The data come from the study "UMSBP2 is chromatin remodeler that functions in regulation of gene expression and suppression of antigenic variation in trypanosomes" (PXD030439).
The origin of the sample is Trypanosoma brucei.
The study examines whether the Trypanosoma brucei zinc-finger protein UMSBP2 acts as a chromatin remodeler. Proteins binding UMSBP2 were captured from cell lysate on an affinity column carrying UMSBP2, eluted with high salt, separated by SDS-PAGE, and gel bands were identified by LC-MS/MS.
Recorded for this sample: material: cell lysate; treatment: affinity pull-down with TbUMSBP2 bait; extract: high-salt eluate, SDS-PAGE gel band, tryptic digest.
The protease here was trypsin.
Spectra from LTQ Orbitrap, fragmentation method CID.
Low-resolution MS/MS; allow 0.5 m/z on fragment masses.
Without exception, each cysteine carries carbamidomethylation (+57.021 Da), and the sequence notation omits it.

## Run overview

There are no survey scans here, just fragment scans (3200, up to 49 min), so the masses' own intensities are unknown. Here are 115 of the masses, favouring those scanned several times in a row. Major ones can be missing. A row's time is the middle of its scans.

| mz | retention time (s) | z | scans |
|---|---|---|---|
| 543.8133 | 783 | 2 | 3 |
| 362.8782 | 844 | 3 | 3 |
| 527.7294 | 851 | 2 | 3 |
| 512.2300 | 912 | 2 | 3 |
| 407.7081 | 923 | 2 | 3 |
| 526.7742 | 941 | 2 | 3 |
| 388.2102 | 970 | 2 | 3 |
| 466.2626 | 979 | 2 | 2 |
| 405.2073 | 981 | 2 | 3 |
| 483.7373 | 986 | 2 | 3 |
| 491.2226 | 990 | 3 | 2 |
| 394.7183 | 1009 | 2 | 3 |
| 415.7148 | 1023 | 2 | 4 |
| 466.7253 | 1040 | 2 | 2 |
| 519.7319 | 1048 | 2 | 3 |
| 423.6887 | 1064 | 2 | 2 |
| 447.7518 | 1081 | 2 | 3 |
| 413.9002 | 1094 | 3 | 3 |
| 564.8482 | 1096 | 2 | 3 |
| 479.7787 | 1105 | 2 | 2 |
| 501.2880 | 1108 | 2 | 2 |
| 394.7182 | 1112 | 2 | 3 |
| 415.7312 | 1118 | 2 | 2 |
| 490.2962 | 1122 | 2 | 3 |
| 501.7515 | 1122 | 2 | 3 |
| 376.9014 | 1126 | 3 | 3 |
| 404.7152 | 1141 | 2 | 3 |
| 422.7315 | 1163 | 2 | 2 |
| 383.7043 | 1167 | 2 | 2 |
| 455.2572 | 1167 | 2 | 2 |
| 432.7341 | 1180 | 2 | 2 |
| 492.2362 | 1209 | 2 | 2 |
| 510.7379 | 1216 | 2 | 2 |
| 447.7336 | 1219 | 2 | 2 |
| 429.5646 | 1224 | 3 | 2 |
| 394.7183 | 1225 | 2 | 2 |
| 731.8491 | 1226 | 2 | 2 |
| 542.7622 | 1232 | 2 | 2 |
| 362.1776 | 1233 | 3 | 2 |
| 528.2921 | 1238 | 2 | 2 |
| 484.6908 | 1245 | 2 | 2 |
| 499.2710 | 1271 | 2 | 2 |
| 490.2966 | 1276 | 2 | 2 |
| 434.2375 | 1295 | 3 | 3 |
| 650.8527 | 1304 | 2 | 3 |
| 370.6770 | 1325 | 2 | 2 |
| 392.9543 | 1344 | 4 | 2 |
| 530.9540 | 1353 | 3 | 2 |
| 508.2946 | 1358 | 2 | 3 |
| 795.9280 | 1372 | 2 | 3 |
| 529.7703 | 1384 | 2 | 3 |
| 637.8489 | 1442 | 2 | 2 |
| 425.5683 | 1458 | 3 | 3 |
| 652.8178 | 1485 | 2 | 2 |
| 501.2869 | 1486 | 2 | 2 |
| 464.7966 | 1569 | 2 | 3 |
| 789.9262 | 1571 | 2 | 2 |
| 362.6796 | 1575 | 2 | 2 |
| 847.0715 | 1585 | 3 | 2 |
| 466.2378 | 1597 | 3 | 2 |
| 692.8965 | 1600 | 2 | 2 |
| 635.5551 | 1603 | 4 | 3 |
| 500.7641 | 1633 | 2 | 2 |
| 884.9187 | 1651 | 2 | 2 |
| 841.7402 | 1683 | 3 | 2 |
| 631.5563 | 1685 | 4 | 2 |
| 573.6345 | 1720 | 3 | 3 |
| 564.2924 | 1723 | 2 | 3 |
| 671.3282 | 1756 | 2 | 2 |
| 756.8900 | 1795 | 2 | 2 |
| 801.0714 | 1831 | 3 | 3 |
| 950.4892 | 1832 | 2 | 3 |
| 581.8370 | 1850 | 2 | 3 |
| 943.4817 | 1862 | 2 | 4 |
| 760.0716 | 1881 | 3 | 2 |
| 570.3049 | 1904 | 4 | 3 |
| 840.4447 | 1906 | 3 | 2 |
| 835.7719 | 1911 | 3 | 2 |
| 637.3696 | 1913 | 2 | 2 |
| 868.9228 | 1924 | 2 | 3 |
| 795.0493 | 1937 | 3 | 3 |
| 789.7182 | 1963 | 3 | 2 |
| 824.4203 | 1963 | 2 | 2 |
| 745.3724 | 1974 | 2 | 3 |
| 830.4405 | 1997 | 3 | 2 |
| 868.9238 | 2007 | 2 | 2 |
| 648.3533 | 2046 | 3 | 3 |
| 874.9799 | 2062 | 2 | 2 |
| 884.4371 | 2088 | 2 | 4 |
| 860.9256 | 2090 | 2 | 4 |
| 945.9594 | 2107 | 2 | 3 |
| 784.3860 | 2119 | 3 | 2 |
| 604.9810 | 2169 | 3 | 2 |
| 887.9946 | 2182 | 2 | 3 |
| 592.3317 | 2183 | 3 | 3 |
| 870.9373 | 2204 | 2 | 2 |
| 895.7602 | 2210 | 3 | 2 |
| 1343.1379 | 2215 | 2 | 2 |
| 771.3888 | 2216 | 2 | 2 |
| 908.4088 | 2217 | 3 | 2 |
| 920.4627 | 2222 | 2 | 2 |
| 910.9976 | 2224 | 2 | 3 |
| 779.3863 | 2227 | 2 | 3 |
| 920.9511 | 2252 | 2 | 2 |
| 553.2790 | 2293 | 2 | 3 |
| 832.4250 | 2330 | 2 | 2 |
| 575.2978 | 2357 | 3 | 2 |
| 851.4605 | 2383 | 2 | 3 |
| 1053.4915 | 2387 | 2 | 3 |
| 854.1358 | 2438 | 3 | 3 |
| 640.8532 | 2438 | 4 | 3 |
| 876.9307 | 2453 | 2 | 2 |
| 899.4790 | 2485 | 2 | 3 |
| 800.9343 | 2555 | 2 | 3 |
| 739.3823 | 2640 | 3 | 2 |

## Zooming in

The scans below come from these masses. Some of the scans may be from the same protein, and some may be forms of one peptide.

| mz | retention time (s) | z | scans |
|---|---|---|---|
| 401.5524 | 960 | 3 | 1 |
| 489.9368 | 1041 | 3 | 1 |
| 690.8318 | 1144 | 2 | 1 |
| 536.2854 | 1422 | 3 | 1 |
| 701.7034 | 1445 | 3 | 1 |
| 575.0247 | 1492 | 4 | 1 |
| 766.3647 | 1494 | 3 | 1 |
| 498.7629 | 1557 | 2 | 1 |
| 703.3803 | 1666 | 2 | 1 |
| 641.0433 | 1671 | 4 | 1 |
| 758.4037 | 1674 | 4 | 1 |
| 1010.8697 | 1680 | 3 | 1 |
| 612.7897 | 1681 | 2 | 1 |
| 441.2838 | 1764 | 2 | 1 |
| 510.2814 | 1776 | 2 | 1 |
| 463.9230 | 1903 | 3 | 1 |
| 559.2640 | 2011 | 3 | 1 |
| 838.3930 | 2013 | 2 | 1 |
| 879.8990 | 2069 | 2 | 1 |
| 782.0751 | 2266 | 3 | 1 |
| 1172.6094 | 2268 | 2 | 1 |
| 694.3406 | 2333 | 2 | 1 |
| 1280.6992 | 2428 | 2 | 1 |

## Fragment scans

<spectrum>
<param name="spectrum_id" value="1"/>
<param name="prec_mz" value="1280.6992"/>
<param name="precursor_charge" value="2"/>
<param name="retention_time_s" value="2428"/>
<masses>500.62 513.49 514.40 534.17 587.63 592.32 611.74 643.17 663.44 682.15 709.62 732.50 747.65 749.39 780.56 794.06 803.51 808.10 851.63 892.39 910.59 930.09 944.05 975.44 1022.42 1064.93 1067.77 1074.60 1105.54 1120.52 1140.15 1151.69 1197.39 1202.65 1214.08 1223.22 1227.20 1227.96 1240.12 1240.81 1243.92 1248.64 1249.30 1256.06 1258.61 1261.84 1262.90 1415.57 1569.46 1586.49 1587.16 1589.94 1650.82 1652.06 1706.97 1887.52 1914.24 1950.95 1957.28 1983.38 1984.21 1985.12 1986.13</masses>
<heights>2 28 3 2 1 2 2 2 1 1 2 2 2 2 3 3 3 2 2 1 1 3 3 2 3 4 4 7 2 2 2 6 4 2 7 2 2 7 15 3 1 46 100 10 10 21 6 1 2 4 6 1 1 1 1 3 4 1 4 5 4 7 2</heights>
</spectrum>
Leading candidate: not identified

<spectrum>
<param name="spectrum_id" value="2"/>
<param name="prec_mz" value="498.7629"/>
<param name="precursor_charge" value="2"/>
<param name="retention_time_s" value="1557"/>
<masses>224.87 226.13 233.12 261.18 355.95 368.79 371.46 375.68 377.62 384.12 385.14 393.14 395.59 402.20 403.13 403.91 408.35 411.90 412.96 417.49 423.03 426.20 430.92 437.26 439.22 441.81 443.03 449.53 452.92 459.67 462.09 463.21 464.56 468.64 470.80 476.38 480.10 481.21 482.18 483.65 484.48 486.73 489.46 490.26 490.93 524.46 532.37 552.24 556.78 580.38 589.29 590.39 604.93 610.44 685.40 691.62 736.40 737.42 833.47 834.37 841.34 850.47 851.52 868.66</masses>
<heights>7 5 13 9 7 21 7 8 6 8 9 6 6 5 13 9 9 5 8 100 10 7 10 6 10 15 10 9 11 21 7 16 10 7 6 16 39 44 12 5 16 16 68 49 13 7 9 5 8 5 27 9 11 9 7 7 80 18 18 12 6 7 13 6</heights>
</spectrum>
Leading candidate: YPFGASINK
Confidence in the match: confident
Alternatives: none
Protein: Uncharacterized protein (Tb07.13M20.240, Q57YB8)
Marked peaks:
y5	532.37
y6	589.29
y7	736.40
y7++	368.79
y8	833.47
y8++	417.49
b8	850.47
a2	233.12
a4	437.26
y2 or b2	261.18
b3 or y8-H2O++	408.35
parent-H2O++	489.46
y6 isotope	590.39
y7 isotope	737.42
y8 isotope	834.37

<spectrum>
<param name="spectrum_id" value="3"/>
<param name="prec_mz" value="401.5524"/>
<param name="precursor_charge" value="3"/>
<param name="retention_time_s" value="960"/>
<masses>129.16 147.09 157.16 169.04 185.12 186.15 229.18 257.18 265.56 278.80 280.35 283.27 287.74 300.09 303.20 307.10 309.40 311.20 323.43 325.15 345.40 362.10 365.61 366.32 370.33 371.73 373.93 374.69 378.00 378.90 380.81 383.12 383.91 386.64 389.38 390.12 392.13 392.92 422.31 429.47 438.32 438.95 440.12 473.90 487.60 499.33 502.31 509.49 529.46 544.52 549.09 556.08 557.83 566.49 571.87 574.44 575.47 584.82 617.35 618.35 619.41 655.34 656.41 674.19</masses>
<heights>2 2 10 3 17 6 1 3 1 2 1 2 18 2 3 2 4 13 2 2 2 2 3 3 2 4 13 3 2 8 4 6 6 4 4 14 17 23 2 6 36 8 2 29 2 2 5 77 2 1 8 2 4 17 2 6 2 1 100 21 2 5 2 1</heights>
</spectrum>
Leading candidate: ANAAEGEALTKK
Confidence in the match: confident
Alternatives: none
Protein: Elongation factor 1 gamma, putative (Tb11.01.4750, Q382L7)
Marked peaks:
y1	147.09
y7++	373.93
y8++	438.32
y9++	473.90
y10++	509.49
y11++	566.49
b2-NH3	169.04
b4-NH3	311.20

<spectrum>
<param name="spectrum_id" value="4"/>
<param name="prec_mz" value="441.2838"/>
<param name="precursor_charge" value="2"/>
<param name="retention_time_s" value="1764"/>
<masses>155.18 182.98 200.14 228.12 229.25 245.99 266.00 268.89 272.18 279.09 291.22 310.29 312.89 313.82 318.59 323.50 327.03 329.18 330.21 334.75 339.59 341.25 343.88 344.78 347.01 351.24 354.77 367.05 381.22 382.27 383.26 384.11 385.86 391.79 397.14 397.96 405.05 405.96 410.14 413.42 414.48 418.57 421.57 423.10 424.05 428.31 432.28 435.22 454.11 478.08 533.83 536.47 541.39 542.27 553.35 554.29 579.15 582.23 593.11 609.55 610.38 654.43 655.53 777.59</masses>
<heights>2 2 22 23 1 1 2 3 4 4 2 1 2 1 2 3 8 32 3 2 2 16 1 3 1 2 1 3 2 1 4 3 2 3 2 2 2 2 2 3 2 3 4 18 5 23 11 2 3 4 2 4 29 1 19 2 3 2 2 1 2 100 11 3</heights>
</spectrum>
Leading candidate: NILLVGPR
Confidence in the match: confident
Alternatives: none
Protein: Uncharacterized protein (Tb07.13M20.240, Q57YB8)
Marked peaks:
y2	272.18
y3	329.18
y4	428.31
y5	541.39
y6	654.43
b2	228.12
b3	341.25
b5	553.35
b6	610.38
a2	200.14
parent-H2O++	432.28
y5 isotope	542.27
b5 isotope	554.29
y6 isotope	655.53

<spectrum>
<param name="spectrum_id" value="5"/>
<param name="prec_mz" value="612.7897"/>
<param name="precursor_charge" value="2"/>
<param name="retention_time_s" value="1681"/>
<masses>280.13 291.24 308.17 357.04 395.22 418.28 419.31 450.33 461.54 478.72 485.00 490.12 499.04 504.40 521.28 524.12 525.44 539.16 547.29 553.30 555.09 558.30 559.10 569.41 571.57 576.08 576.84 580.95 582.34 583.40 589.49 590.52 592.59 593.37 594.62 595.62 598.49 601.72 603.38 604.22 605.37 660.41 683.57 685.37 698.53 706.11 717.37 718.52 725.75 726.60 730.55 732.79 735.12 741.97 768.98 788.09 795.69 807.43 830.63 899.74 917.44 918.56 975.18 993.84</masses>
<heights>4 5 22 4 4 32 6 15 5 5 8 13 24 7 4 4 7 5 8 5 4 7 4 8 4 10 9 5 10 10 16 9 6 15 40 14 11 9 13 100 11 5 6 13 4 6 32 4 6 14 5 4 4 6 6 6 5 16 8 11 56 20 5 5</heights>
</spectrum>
Leading candidate: FCSLLGEGEGR
Confidence in the match: confident
Alternatives: none
Protein: Uncharacterized protein (Tb07.13M20.240, Q57YB8)
Marked peaks:
y4	418.28
y5	547.29
y7	717.37
y9	917.44
b2	308.17
b3	395.22
b7	807.43
y9-H2O++	450.33
b4-H2O	490.12
b5-H2O	603.38
b6-H2O	660.41
a2	280.13
a5	593.37
y4 isotope	419.31
y7 isotope	718.52
y9 isotope	918.56

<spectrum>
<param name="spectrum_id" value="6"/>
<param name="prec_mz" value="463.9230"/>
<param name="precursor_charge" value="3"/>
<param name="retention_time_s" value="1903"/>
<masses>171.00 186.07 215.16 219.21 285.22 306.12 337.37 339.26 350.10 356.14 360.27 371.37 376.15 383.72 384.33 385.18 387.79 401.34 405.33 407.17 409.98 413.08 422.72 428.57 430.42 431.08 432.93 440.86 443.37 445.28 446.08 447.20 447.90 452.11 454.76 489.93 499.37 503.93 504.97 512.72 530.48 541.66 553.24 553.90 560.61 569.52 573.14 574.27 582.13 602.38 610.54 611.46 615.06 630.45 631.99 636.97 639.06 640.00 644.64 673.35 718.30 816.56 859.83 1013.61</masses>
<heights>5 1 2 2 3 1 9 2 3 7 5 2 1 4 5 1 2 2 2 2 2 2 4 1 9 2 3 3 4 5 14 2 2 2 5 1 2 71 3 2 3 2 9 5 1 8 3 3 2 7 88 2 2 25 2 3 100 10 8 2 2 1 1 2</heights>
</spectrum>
Leading candidate: IGNVFADVVDGKR
Confidence in the match: confident
Alternatives: none
Protein: Mitogen-activated protein kinase (Tb06.28P18.710, Q585N3)
Marked peaks:
y3	360.27
y5	574.27
y6++	337.37
y8++	430.42
y9++	503.93
y10++	553.24
y11++	610.54
y12++	639.06
b2	171.00
b4	384.33
b6	602.38
b4 isotope	385.18

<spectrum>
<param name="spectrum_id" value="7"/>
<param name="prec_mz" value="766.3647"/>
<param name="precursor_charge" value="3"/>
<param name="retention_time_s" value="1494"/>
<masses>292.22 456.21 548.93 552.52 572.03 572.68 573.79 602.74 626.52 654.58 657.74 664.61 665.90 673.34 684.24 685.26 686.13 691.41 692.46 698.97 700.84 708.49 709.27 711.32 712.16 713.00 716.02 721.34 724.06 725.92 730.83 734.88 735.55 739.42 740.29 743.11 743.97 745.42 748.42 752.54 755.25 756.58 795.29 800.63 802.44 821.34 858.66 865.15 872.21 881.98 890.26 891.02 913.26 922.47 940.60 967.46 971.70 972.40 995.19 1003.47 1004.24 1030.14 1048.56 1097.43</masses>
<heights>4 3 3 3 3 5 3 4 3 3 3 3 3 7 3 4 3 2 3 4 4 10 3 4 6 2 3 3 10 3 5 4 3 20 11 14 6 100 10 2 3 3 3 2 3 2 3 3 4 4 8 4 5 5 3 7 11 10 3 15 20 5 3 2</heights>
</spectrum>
Leading candidate: YKYNEDNKM(+15.99)QFM(+15.99)TANLVR
Confidence in the match: confident
Alternatives: none
Protein: Elongation factor 1 gamma, putative (Tb11.01.4750, Q382L7)
Marked peaks:
y6	673.34
y8	967.46
y12++	743.11
b2	292.22
b10++	665.90
b11++	739.42
b17+++	708.49
y7-H2O	802.44
b6-H2O	795.29
b16-NH3++	1004.24
b14-H2O++ or b14-NH3++	890.26
y16++ or b16-H2O++	1003.47

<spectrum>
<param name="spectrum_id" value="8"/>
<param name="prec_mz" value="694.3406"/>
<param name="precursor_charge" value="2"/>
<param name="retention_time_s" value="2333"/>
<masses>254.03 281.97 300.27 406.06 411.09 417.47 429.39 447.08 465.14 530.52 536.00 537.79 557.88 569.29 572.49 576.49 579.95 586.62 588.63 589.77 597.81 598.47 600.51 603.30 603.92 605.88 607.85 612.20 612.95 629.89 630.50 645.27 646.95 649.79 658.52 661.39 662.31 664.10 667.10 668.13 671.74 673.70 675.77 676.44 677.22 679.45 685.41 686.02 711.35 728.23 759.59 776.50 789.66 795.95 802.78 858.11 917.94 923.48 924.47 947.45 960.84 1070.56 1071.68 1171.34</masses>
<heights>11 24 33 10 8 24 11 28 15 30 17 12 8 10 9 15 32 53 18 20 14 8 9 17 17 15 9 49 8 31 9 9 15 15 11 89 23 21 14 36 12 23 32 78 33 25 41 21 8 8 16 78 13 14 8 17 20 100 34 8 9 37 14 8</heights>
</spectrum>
Leading candidate: (+42.01)-SSTFFDMLNKR
Confidence in the match: confident
Alternatives: none
Protein: Orotidine 5'-phosphate decarboxylase (Tb05.6E7.750, Q57U85)
Marked peaks:
y3	417.47
y4	530.52
y5	661.39
y6	776.50
y7	923.48
y8	1070.56
y8++	536.00
y9	1171.34
y9++	586.62
y10++	629.89
b4	465.14
b5	612.20
b3-H2O	300.27
b4-H2O	447.08
parent-H2O++	685.41
y5 isotope	662.31
y7 isotope	924.47
y8 isotope	1071.68

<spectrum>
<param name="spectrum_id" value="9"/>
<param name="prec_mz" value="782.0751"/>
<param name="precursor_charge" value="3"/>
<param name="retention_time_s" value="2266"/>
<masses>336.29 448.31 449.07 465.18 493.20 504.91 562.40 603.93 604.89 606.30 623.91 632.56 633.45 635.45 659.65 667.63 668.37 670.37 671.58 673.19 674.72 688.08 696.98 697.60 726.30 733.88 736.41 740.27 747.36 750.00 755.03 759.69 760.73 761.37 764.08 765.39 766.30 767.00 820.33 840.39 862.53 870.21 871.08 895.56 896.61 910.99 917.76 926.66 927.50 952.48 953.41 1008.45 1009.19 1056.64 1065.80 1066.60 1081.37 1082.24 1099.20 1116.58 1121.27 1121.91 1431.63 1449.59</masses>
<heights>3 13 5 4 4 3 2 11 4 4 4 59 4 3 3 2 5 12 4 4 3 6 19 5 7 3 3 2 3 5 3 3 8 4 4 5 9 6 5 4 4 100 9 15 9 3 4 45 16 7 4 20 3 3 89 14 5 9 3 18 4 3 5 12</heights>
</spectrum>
Leading candidate: ITDYLCWEGPTIPKPVLEGR
Confidence in the match: confident
Alternatives: none
Protein: Elongation factor 1 gamma, putative (Tb11.01.4750, Q382L7)
Marked peaks:
y6	670.37
y8	895.56
y8++	448.31
y9++	504.91
y11++	603.93
y12++	632.56
y13++	696.98
y15++	870.21
y16++	926.66
y18++	1065.80
b4	493.20
b5	606.30
b6	766.30
b7	952.48
b8	1081.37
b12	1449.59
b12-H2O	1431.63
y9 or y17++	1008.45
y8 isotope	896.61
b7 isotope	953.41

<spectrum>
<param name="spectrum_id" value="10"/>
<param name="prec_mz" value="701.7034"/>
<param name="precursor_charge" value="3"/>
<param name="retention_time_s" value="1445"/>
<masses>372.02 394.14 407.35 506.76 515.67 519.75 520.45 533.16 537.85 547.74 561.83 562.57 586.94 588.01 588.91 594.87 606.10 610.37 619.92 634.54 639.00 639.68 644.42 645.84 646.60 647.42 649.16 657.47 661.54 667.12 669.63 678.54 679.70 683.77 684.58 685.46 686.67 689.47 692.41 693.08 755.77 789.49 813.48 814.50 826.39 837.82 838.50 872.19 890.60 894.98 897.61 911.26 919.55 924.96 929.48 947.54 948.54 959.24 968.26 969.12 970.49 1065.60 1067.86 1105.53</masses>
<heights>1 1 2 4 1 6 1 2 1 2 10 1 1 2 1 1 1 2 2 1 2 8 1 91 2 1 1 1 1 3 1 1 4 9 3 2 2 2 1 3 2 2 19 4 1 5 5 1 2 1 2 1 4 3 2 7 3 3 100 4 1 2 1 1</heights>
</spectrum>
Leading candidate: PAPYTRPPANPQPPEETLK
Confidence in the match: fairly confident
Alternatives: none
Protein: RNA-binding protein, putative (Tb10.61.3200, Q388M7)
Marked peaks:
y7	813.48
y7++	407.35
y16++	919.55
y17++	968.26
b12++ or y17+++	645.84
y7 isotope	814.50

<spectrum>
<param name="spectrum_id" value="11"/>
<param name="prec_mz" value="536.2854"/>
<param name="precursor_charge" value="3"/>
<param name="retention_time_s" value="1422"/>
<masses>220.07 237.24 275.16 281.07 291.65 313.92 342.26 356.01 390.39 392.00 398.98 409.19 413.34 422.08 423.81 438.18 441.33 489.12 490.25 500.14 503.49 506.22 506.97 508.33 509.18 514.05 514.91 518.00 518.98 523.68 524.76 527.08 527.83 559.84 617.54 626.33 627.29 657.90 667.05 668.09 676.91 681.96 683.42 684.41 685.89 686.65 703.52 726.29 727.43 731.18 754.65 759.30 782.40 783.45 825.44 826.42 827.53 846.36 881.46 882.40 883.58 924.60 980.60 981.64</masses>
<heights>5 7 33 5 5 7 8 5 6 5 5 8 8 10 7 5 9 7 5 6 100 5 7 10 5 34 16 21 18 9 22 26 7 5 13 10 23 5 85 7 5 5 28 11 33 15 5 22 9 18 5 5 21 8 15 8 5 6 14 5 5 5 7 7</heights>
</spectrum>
Leading candidate: no confident match

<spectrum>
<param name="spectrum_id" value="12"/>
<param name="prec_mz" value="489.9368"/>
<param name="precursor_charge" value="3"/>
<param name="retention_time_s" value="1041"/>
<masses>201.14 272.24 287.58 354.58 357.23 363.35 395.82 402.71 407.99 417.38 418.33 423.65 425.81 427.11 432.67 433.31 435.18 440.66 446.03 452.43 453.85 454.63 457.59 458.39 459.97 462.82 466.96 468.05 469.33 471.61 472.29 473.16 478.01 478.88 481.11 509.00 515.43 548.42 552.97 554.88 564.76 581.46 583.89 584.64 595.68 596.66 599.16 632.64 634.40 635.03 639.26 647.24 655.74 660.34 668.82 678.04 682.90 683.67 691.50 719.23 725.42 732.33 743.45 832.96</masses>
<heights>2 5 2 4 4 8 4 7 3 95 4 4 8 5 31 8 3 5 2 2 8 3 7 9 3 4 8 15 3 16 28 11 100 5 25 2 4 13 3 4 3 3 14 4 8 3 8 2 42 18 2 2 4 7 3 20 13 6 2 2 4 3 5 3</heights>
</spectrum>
Leading candidate: LSTANQKPINEPR
Confidence in the match: confident
Alternatives: none
Protein: Nodulin-like domain-containing protein (Tb07.10C21.20, Q582K8)
Marked peaks:
y2	272.24
y9++	548.42
y10++	583.89
y11++	634.40
y12++	678.04
b7	743.45
b11++	599.16
y11-H2O+++	417.38

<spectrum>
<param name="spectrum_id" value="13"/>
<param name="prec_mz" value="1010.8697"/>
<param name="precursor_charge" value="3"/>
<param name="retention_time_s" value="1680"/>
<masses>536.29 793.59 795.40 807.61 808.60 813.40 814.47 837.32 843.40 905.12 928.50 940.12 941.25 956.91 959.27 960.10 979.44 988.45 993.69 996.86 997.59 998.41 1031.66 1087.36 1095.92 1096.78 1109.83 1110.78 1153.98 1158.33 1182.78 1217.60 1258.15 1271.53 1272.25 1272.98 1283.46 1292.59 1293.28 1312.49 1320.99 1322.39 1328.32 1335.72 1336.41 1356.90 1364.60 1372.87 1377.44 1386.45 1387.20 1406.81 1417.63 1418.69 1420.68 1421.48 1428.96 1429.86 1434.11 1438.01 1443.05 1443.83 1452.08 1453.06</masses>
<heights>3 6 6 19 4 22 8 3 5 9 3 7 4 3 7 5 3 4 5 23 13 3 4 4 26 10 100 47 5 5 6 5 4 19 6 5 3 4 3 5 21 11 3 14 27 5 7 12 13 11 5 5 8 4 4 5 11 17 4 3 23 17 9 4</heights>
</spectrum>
Leading candidate: GVYAGGPLGRPAPYTRPPANPQPPEETLK
Confidence in the match: confident
Alternatives: none
Protein: RNA-binding protein, putative (Tb10.61.3200, Q388M7)
Marked peaks:
y7	813.40
y25++	1320.99
y27++	1438.01
b10	928.50
b16++	807.61
b19++	940.12
b20++	996.86
b22++	1109.83
b23++	1158.33
b25++	1271.53
b26++	1335.72
b27++	1386.45
b28++	1443.05
y7-H2O	795.40
y27-H2O++	1428.96
b27-H2O++	1377.44
y7 isotope	814.47

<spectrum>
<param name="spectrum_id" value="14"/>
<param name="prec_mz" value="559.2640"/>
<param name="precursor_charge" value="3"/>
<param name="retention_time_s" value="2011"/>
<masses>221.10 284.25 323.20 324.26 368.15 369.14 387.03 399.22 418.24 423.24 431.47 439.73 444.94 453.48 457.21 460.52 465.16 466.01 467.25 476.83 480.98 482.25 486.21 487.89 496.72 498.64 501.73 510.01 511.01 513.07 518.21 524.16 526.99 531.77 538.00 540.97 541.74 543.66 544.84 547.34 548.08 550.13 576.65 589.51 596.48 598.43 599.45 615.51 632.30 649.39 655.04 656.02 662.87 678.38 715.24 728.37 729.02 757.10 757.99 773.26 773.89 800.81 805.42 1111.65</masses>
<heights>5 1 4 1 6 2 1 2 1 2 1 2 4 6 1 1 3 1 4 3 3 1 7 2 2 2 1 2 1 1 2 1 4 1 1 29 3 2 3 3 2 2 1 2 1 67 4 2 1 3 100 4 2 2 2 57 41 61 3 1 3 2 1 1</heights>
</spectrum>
Leading candidate: YGFIDFATEDDRAR
Confidence in the match: confident
Alternatives: none
Protein: RNA-binding protein, putative (Tb10.61.3200, Q388M7)
Marked peaks:
y8++	467.25
y9++	540.97
y10++	598.43
y11++	655.04
y12++	728.37
y13++	757.10
b2	221.10
b3	368.15
b3 isotope	369.14

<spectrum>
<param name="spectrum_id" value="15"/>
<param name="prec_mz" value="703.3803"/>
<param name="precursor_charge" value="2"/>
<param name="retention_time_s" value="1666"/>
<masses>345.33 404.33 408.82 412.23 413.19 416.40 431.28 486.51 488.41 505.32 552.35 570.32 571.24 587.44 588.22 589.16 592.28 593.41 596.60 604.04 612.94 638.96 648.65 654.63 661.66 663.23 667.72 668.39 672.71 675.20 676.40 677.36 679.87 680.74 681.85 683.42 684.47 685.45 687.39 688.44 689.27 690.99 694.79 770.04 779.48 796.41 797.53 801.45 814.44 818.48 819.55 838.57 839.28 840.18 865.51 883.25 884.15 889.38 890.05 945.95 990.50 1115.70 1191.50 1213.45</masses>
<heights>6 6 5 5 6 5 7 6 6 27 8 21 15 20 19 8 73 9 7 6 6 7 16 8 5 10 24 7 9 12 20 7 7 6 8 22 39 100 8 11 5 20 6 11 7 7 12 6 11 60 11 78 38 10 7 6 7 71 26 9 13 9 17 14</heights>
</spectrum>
Leading candidate: ITSNTAILSCAVR
Confidence in the match: confident
Alternatives: none
Protein: Uncharacterized protein (Tb07.13M20.240, Q57YB8)
Marked peaks:
y3	345.33
y4	505.32
y5	592.28
y7	818.48
y8	889.38
y9	990.50
y11	1191.50
b8	814.44
y6-H2O	687.39
y7-NH3	801.45
y11-H2O++	587.44
b6-H2O	570.32
b7-H2O	683.42
b8-H2O	796.41
y5 isotope	593.41
y7 isotope	819.55

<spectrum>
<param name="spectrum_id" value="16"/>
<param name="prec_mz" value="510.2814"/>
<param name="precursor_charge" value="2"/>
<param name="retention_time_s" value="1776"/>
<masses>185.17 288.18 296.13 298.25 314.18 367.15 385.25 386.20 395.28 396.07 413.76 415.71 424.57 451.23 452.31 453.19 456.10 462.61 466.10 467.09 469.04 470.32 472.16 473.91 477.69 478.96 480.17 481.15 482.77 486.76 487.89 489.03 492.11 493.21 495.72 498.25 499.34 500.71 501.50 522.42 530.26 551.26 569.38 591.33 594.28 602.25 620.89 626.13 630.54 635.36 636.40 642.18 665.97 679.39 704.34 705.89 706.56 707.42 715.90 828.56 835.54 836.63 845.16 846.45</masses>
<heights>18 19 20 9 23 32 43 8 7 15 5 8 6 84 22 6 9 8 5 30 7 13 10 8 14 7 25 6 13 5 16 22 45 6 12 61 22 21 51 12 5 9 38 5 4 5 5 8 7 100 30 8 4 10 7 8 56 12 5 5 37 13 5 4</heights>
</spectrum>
Leading candidate: SPEALAYLR
Confidence in the match: confident
Alternatives: none
Protein: Mitogen-activated protein kinase (Tb06.28P18.710, Q585N3)
Marked peaks:
y2	288.18
y3	451.23
y4	522.42
y5	635.36
y6	706.56
y7	835.54
y8++	467.09
b2	185.17
b3	314.18
b4	385.25
b5	498.25
b6	569.38
b3-H2O	296.13
b6-H2O	551.26
a5	470.32
parent-H2O++	501.50
b4 isotope	386.20
y3 isotope	452.31
b5 isotope	499.34
y5 isotope	636.40
y6 isotope	707.42
y7 isotope	836.63

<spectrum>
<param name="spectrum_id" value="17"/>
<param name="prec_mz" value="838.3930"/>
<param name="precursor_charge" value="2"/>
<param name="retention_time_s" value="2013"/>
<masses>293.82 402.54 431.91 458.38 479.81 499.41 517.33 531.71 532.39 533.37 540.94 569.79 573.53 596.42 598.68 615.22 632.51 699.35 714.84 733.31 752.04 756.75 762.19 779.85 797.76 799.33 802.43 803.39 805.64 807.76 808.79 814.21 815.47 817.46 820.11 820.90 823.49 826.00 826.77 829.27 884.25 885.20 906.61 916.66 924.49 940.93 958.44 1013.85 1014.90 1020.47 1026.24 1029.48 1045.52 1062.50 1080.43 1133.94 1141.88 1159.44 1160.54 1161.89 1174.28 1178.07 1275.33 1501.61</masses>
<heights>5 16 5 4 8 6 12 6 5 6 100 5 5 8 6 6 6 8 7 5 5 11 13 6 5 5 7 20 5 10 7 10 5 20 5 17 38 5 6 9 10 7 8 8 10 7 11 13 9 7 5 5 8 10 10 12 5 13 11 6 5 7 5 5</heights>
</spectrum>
Leading candidate: YGFIDFATEDDRAR
Confidence in the match: confident
Alternatives: none
Protein: RNA-binding protein, putative (Tb10.61.3200, Q388M7)
Marked peaks:
y3	402.54
y4	517.33
y7++	431.91
y9	1080.43
y9++	540.94
y13++	756.75
b5	596.42
b7	814.21
b10	1159.44
b13	1501.61
y4-H2O	499.41
y5-NH3	615.22
y9-H2O	1062.50
parent-H2O++	829.27
b10 isotope	1160.54

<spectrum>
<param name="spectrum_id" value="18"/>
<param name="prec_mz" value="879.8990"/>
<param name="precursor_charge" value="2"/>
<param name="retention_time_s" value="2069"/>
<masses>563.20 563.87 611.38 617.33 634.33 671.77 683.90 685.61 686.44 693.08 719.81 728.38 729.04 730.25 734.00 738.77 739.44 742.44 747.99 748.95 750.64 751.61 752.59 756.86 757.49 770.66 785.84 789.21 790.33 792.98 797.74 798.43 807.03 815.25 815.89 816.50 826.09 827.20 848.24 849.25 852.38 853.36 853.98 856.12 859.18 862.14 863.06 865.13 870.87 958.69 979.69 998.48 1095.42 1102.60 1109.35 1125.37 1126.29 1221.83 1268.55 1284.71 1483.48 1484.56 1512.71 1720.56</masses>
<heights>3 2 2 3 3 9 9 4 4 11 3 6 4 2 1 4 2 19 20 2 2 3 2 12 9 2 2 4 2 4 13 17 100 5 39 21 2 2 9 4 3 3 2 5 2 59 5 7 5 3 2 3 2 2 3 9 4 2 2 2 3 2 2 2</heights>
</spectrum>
Leading candidate: no confident match

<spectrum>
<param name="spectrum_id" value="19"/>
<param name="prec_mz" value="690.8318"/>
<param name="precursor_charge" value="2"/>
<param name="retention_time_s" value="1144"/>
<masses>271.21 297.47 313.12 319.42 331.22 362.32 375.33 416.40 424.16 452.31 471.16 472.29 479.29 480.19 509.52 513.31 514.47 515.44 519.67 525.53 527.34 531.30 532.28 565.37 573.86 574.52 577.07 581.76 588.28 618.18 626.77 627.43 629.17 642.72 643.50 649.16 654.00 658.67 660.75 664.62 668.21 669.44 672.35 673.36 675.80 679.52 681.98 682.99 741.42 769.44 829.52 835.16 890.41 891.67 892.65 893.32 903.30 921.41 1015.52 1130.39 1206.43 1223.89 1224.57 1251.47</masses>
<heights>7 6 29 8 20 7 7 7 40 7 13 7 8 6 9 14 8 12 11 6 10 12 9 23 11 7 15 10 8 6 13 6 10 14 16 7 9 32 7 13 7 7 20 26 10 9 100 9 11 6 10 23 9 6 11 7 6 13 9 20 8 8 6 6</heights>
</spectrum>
Leading candidate: unassigned

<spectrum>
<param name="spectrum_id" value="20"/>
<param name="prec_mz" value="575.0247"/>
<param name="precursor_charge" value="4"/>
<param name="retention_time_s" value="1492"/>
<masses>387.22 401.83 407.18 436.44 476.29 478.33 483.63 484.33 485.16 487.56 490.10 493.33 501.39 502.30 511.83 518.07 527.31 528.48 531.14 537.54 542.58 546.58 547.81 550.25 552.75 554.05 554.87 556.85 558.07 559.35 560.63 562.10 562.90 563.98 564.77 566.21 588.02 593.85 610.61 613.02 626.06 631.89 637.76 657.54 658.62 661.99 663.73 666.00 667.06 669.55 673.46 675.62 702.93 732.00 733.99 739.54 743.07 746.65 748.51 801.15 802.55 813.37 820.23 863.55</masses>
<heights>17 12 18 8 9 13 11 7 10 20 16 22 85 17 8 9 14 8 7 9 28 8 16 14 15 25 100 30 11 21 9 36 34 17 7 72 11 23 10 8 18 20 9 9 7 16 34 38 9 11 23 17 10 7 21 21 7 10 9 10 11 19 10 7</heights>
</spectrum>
The same neutral mass as scan 7, in a different charge state and at about the same time. The peaks in common include that scan's b10++, b11++, y6 and y12++.
Leading candidate: YKYNEDNKM(+15.99)QFM(+15.99)TANLVR
Confidence in the match: confident
Alternatives: none
Protein: Elongation factor 1 gamma, putative (Tb11.01.4750, Q382L7)
Marked peaks:
y3	387.22
y4	501.39
y6	673.46
y12++	743.07
b6	813.37
b10++	666.00
b11++	739.54
b13++	863.55
y10-H2O++	613.02
y4 isotope	502.30

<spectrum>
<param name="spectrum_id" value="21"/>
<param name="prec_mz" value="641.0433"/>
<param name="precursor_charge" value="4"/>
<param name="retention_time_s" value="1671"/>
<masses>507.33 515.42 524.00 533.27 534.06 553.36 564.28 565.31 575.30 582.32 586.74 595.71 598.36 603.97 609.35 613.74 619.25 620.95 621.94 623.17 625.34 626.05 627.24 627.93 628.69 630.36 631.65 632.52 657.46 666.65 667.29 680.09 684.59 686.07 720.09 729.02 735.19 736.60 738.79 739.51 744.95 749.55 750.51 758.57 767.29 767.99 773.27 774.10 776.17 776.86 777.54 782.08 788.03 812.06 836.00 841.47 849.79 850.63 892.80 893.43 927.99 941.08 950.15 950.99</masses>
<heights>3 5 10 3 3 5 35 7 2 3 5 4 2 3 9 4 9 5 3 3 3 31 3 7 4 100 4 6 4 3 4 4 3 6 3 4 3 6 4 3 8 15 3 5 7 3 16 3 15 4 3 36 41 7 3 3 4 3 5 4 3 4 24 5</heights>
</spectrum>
Leading candidate: none found

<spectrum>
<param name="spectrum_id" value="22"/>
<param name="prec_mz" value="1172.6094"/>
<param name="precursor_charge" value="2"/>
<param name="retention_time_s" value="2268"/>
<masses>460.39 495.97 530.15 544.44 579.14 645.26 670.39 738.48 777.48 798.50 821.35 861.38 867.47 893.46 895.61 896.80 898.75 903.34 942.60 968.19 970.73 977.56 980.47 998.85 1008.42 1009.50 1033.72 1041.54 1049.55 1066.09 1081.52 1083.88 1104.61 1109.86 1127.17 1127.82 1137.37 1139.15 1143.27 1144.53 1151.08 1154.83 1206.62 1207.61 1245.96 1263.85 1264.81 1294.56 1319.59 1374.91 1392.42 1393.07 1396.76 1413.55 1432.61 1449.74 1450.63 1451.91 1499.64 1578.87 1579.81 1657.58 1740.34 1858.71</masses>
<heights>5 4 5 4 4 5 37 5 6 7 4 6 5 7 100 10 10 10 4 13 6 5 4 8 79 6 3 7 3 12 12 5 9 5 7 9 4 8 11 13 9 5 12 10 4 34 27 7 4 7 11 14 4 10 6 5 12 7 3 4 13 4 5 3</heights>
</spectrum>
The same neutral mass as scan 9, in a different charge state and at about the same time. Recurring here: scan 9's b8, b12, y6 and y8.
Leading candidate: ITDYLCWEGPTIPKPVLEGR
Confidence in the match: fairly confident
Alternatives: none
Protein: Elongation factor 1 gamma, putative (Tb11.01.4750, Q382L7)
Marked peaks:
y6	670.39
y7	798.50
y8	895.61
y10	1109.86
y11	1206.62
y12	1263.85
y13	1393.07
y14	1578.87
b8	1081.52
b12	1449.74
y12-H2O	1245.96
y13-H2O	1374.91
a6	738.48
y9 or y17++	1008.42
y8 isotope	896.80
y11 isotope	1207.61
y12 isotope	1264.81

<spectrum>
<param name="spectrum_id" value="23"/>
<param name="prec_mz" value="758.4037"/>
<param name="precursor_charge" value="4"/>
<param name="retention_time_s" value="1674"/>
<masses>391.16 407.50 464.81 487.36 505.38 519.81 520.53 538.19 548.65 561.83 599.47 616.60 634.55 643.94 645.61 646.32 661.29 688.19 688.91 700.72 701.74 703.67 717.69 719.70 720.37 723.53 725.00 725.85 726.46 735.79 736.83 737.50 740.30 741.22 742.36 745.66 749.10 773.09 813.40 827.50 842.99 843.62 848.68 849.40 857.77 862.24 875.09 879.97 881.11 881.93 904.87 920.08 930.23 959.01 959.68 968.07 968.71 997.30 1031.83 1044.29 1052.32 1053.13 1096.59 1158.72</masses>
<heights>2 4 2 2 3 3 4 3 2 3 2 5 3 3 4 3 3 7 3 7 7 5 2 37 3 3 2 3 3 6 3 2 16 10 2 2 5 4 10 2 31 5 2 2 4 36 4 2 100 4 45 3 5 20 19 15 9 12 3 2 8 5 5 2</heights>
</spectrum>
Leading candidate: GVYAGGPLGRPAPYTRPPANPQPPEETLK
Confidence in the match: fairly confident
Alternatives: none
Protein: RNA-binding protein, putative (Tb10.61.3200, Q388M7)
Marked peaks:
y7	813.40
y17++	968.07
y19++	1052.32
y23+++	842.99
y24+++	862.24
y25+++	881.11
b4	391.16
b6	505.38
b12	1096.59
b20++	997.30
b22+++	740.30
b18++ or y26+++	904.87
y27+++ or y17-H2O++	959.01

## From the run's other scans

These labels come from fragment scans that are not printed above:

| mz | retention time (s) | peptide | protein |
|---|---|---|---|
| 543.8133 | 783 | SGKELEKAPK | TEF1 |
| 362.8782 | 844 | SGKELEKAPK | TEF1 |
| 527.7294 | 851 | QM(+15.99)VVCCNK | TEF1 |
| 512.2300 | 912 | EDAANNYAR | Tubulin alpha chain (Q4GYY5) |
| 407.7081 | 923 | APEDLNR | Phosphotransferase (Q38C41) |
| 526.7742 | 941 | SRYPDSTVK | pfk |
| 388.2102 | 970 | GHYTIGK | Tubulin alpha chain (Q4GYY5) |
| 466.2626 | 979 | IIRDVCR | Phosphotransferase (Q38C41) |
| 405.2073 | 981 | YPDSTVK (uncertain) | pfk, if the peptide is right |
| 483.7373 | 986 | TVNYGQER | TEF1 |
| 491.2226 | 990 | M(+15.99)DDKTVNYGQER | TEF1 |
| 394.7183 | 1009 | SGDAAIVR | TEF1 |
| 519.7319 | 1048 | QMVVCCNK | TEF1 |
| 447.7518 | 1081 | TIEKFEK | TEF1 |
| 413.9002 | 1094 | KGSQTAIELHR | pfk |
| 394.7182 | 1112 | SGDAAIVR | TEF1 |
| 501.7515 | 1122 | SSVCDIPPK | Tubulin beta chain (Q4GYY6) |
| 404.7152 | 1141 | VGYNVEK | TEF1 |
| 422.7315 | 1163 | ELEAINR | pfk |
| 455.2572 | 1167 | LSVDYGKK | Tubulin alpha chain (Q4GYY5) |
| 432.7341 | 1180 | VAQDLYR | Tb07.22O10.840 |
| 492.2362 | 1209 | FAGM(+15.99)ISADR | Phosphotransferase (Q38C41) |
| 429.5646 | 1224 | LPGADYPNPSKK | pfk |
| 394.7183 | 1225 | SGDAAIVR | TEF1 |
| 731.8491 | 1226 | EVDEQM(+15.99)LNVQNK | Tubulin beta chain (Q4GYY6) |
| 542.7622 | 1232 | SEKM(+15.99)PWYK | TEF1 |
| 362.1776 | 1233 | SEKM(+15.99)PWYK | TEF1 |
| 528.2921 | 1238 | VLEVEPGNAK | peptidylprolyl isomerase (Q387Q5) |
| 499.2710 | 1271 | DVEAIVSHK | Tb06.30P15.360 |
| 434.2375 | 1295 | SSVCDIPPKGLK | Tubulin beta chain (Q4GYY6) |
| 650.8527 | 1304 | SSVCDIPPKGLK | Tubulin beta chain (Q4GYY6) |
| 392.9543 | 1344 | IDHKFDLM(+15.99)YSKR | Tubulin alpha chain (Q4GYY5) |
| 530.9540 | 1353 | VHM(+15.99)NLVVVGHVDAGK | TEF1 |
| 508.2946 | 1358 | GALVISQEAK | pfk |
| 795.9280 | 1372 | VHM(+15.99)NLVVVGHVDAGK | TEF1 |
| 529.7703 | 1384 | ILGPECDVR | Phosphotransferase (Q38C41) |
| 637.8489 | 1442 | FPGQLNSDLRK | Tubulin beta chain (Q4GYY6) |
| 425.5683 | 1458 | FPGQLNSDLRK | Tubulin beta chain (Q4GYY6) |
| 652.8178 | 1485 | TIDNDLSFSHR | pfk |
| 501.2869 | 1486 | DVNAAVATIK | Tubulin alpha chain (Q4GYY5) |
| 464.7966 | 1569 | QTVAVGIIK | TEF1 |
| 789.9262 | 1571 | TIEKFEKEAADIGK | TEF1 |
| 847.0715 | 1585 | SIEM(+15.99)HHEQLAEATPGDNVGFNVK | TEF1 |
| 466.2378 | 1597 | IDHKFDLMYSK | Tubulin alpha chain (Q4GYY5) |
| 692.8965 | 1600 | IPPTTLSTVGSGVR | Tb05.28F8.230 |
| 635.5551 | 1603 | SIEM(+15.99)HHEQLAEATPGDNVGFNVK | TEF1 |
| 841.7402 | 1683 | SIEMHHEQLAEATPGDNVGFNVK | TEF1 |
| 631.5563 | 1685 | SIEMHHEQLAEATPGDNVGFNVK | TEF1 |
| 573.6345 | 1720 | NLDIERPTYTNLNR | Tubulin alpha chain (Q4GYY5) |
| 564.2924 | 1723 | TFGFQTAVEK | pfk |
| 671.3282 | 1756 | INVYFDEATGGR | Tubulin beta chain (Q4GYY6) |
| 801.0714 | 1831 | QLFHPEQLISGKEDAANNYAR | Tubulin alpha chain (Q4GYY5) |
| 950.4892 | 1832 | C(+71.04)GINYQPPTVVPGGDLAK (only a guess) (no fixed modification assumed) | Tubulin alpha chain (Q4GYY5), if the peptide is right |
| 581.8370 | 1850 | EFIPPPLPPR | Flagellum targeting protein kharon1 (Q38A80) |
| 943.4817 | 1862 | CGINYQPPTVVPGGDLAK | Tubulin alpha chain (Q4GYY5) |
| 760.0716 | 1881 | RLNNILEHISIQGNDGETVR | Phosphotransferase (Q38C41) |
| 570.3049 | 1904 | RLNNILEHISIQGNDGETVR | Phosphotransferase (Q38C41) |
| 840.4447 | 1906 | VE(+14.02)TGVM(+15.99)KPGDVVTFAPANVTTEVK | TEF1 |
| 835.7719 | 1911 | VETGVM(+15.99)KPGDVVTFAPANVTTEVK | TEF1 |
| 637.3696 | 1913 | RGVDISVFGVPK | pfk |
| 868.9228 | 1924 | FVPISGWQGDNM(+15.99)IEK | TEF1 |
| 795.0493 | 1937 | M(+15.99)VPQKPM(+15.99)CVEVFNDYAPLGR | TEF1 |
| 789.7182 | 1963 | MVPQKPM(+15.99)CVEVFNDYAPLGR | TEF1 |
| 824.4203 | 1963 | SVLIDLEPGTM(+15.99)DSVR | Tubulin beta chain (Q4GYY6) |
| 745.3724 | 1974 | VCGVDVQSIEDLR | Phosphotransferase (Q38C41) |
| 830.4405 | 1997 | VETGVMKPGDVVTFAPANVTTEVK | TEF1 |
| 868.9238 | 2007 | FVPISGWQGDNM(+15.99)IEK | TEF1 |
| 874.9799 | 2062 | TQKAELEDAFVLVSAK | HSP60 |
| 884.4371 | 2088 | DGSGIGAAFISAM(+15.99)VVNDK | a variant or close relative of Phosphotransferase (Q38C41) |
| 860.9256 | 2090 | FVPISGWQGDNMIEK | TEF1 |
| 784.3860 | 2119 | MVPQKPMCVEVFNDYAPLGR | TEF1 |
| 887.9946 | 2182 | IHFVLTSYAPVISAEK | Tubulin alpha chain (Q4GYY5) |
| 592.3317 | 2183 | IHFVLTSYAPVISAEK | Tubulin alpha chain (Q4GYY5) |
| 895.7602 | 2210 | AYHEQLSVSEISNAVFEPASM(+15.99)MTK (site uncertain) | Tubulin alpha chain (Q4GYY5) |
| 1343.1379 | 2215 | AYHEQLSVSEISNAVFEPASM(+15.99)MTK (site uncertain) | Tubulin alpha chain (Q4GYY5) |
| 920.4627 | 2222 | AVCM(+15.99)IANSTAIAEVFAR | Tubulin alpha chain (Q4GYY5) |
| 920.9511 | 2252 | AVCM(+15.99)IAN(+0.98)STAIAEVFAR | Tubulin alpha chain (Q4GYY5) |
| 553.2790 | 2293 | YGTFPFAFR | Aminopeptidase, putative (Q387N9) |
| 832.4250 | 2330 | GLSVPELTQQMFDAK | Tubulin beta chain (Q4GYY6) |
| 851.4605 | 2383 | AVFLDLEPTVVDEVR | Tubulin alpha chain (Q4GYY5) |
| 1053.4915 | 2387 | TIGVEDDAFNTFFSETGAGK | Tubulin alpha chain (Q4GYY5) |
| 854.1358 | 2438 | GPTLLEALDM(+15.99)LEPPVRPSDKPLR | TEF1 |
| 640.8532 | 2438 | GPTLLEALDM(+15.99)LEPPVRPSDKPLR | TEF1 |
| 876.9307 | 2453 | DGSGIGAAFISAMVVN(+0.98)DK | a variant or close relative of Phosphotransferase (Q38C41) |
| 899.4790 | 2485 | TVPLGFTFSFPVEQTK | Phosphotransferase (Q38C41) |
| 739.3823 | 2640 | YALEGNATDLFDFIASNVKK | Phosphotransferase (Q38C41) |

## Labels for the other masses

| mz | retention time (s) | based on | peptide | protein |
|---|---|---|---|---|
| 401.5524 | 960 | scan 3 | ANAAEGEALTKK | Elongation factor 1 gamma, putative (Q382L7) |
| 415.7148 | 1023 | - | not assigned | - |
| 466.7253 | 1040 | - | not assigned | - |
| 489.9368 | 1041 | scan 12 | LSTANQKPINEPR | Tb07.10C21.20 |
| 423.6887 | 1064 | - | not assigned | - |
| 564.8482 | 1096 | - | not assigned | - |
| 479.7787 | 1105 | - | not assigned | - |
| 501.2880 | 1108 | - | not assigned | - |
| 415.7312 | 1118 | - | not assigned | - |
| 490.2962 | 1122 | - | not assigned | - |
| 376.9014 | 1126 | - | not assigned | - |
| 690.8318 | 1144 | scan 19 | not assigned | - |
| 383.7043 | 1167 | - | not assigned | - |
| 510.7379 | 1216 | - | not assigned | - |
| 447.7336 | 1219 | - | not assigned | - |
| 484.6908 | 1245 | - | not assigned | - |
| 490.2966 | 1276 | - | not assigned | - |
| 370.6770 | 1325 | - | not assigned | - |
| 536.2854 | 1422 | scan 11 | not assigned | - |
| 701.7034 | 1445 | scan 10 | PAPYTRPPANPQPPEETLK | RNA-binding protein, putative (Q388M7) |
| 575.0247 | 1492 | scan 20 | YKYNEDNKM(+15.99)QFM(+15.99)TANLVR | Elongation factor 1 gamma, putative (Q382L7) |
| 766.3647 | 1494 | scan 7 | YKYNEDNKM(+15.99)QFM(+15.99)TANLVR | Elongation factor 1 gamma, putative (Q382L7) |
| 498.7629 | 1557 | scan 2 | YPFGASINK | Tb07.13M20.240 |
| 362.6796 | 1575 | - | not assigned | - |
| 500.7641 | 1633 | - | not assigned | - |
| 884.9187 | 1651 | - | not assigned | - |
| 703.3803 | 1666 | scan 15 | ITSNTAILSCAVR | Tb07.13M20.240 |
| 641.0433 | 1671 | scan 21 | not assigned | - |
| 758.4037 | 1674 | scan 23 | GVYAGGPLGRPAPYTRPPANPQPPEETLK | RNA-binding protein, putative (Q388M7) |
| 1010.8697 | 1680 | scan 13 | GVYAGGPLGRPAPYTRPPANPQPPEETLK | RNA-binding protein, putative (Q388M7) |
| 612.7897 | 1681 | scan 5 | FCSLLGEGEGR | Tb07.13M20.240 |
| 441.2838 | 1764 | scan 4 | NILLVGPR | Tb07.13M20.240 |
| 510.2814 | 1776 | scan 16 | SPEALAYLR | Tb06.28P18.710 |
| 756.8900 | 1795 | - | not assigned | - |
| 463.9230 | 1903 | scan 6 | IGNVFADVVDGKR | Tb06.28P18.710 |
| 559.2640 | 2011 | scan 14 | YGFIDFATEDDRAR | RNA-binding protein, putative (Q388M7) |
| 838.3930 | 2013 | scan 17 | YGFIDFATEDDRAR | RNA-binding protein, putative (Q388M7) |
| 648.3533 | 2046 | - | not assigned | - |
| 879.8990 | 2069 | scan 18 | not assigned | - |
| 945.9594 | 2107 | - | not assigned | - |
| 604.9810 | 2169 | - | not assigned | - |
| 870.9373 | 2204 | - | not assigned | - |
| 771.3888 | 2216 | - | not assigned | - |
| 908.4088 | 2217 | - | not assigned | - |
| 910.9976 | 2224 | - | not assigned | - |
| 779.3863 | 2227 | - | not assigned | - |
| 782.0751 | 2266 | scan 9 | ITDYLCWEGPTIPKPVLEGR | Elongation factor 1 gamma, putative (Q382L7) |
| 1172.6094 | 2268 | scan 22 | ITDYLCWEGPTIPKPVLEGR | Elongation factor 1 gamma, putative (Q382L7) |
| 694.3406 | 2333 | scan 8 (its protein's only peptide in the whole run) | (+42.01)-SSTFFDMLNKR | Tb05.6E7.750 (rests on one peptide) |
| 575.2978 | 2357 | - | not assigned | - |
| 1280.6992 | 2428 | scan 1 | not assigned | - |
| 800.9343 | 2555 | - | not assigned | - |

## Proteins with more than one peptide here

- Scans 2, 4, 5 and 15: 4 peptides of Uncharacterized protein (Tb07.13M20.240, Q57YB8). These scans cover residues 193-201, 349-361, 385-392 and 419-429 of its 429 residues.
- Scans 3, 7, 9, 20 and 22: 3 peptides of Elongation factor 1 gamma, putative (Tb11.01.4750, Q382L7). These scans cover residues 300-311, 426-443 and 510-529 of its 532 residues.
- Scans 6 and 16: 2 peptides of Mitogen-activated protein kinase (Tb06.28P18.710, Q585N3). These scans cover residues 61-73 and 259-267 of its 411 residues.
- Scans 10, 13, 14, 17 and 23: 3 peptides of RNA-binding protein, putative (Tb10.61.3200, Q388M7). These scans cover residues 50-63 and 208-236 of its 377 residues.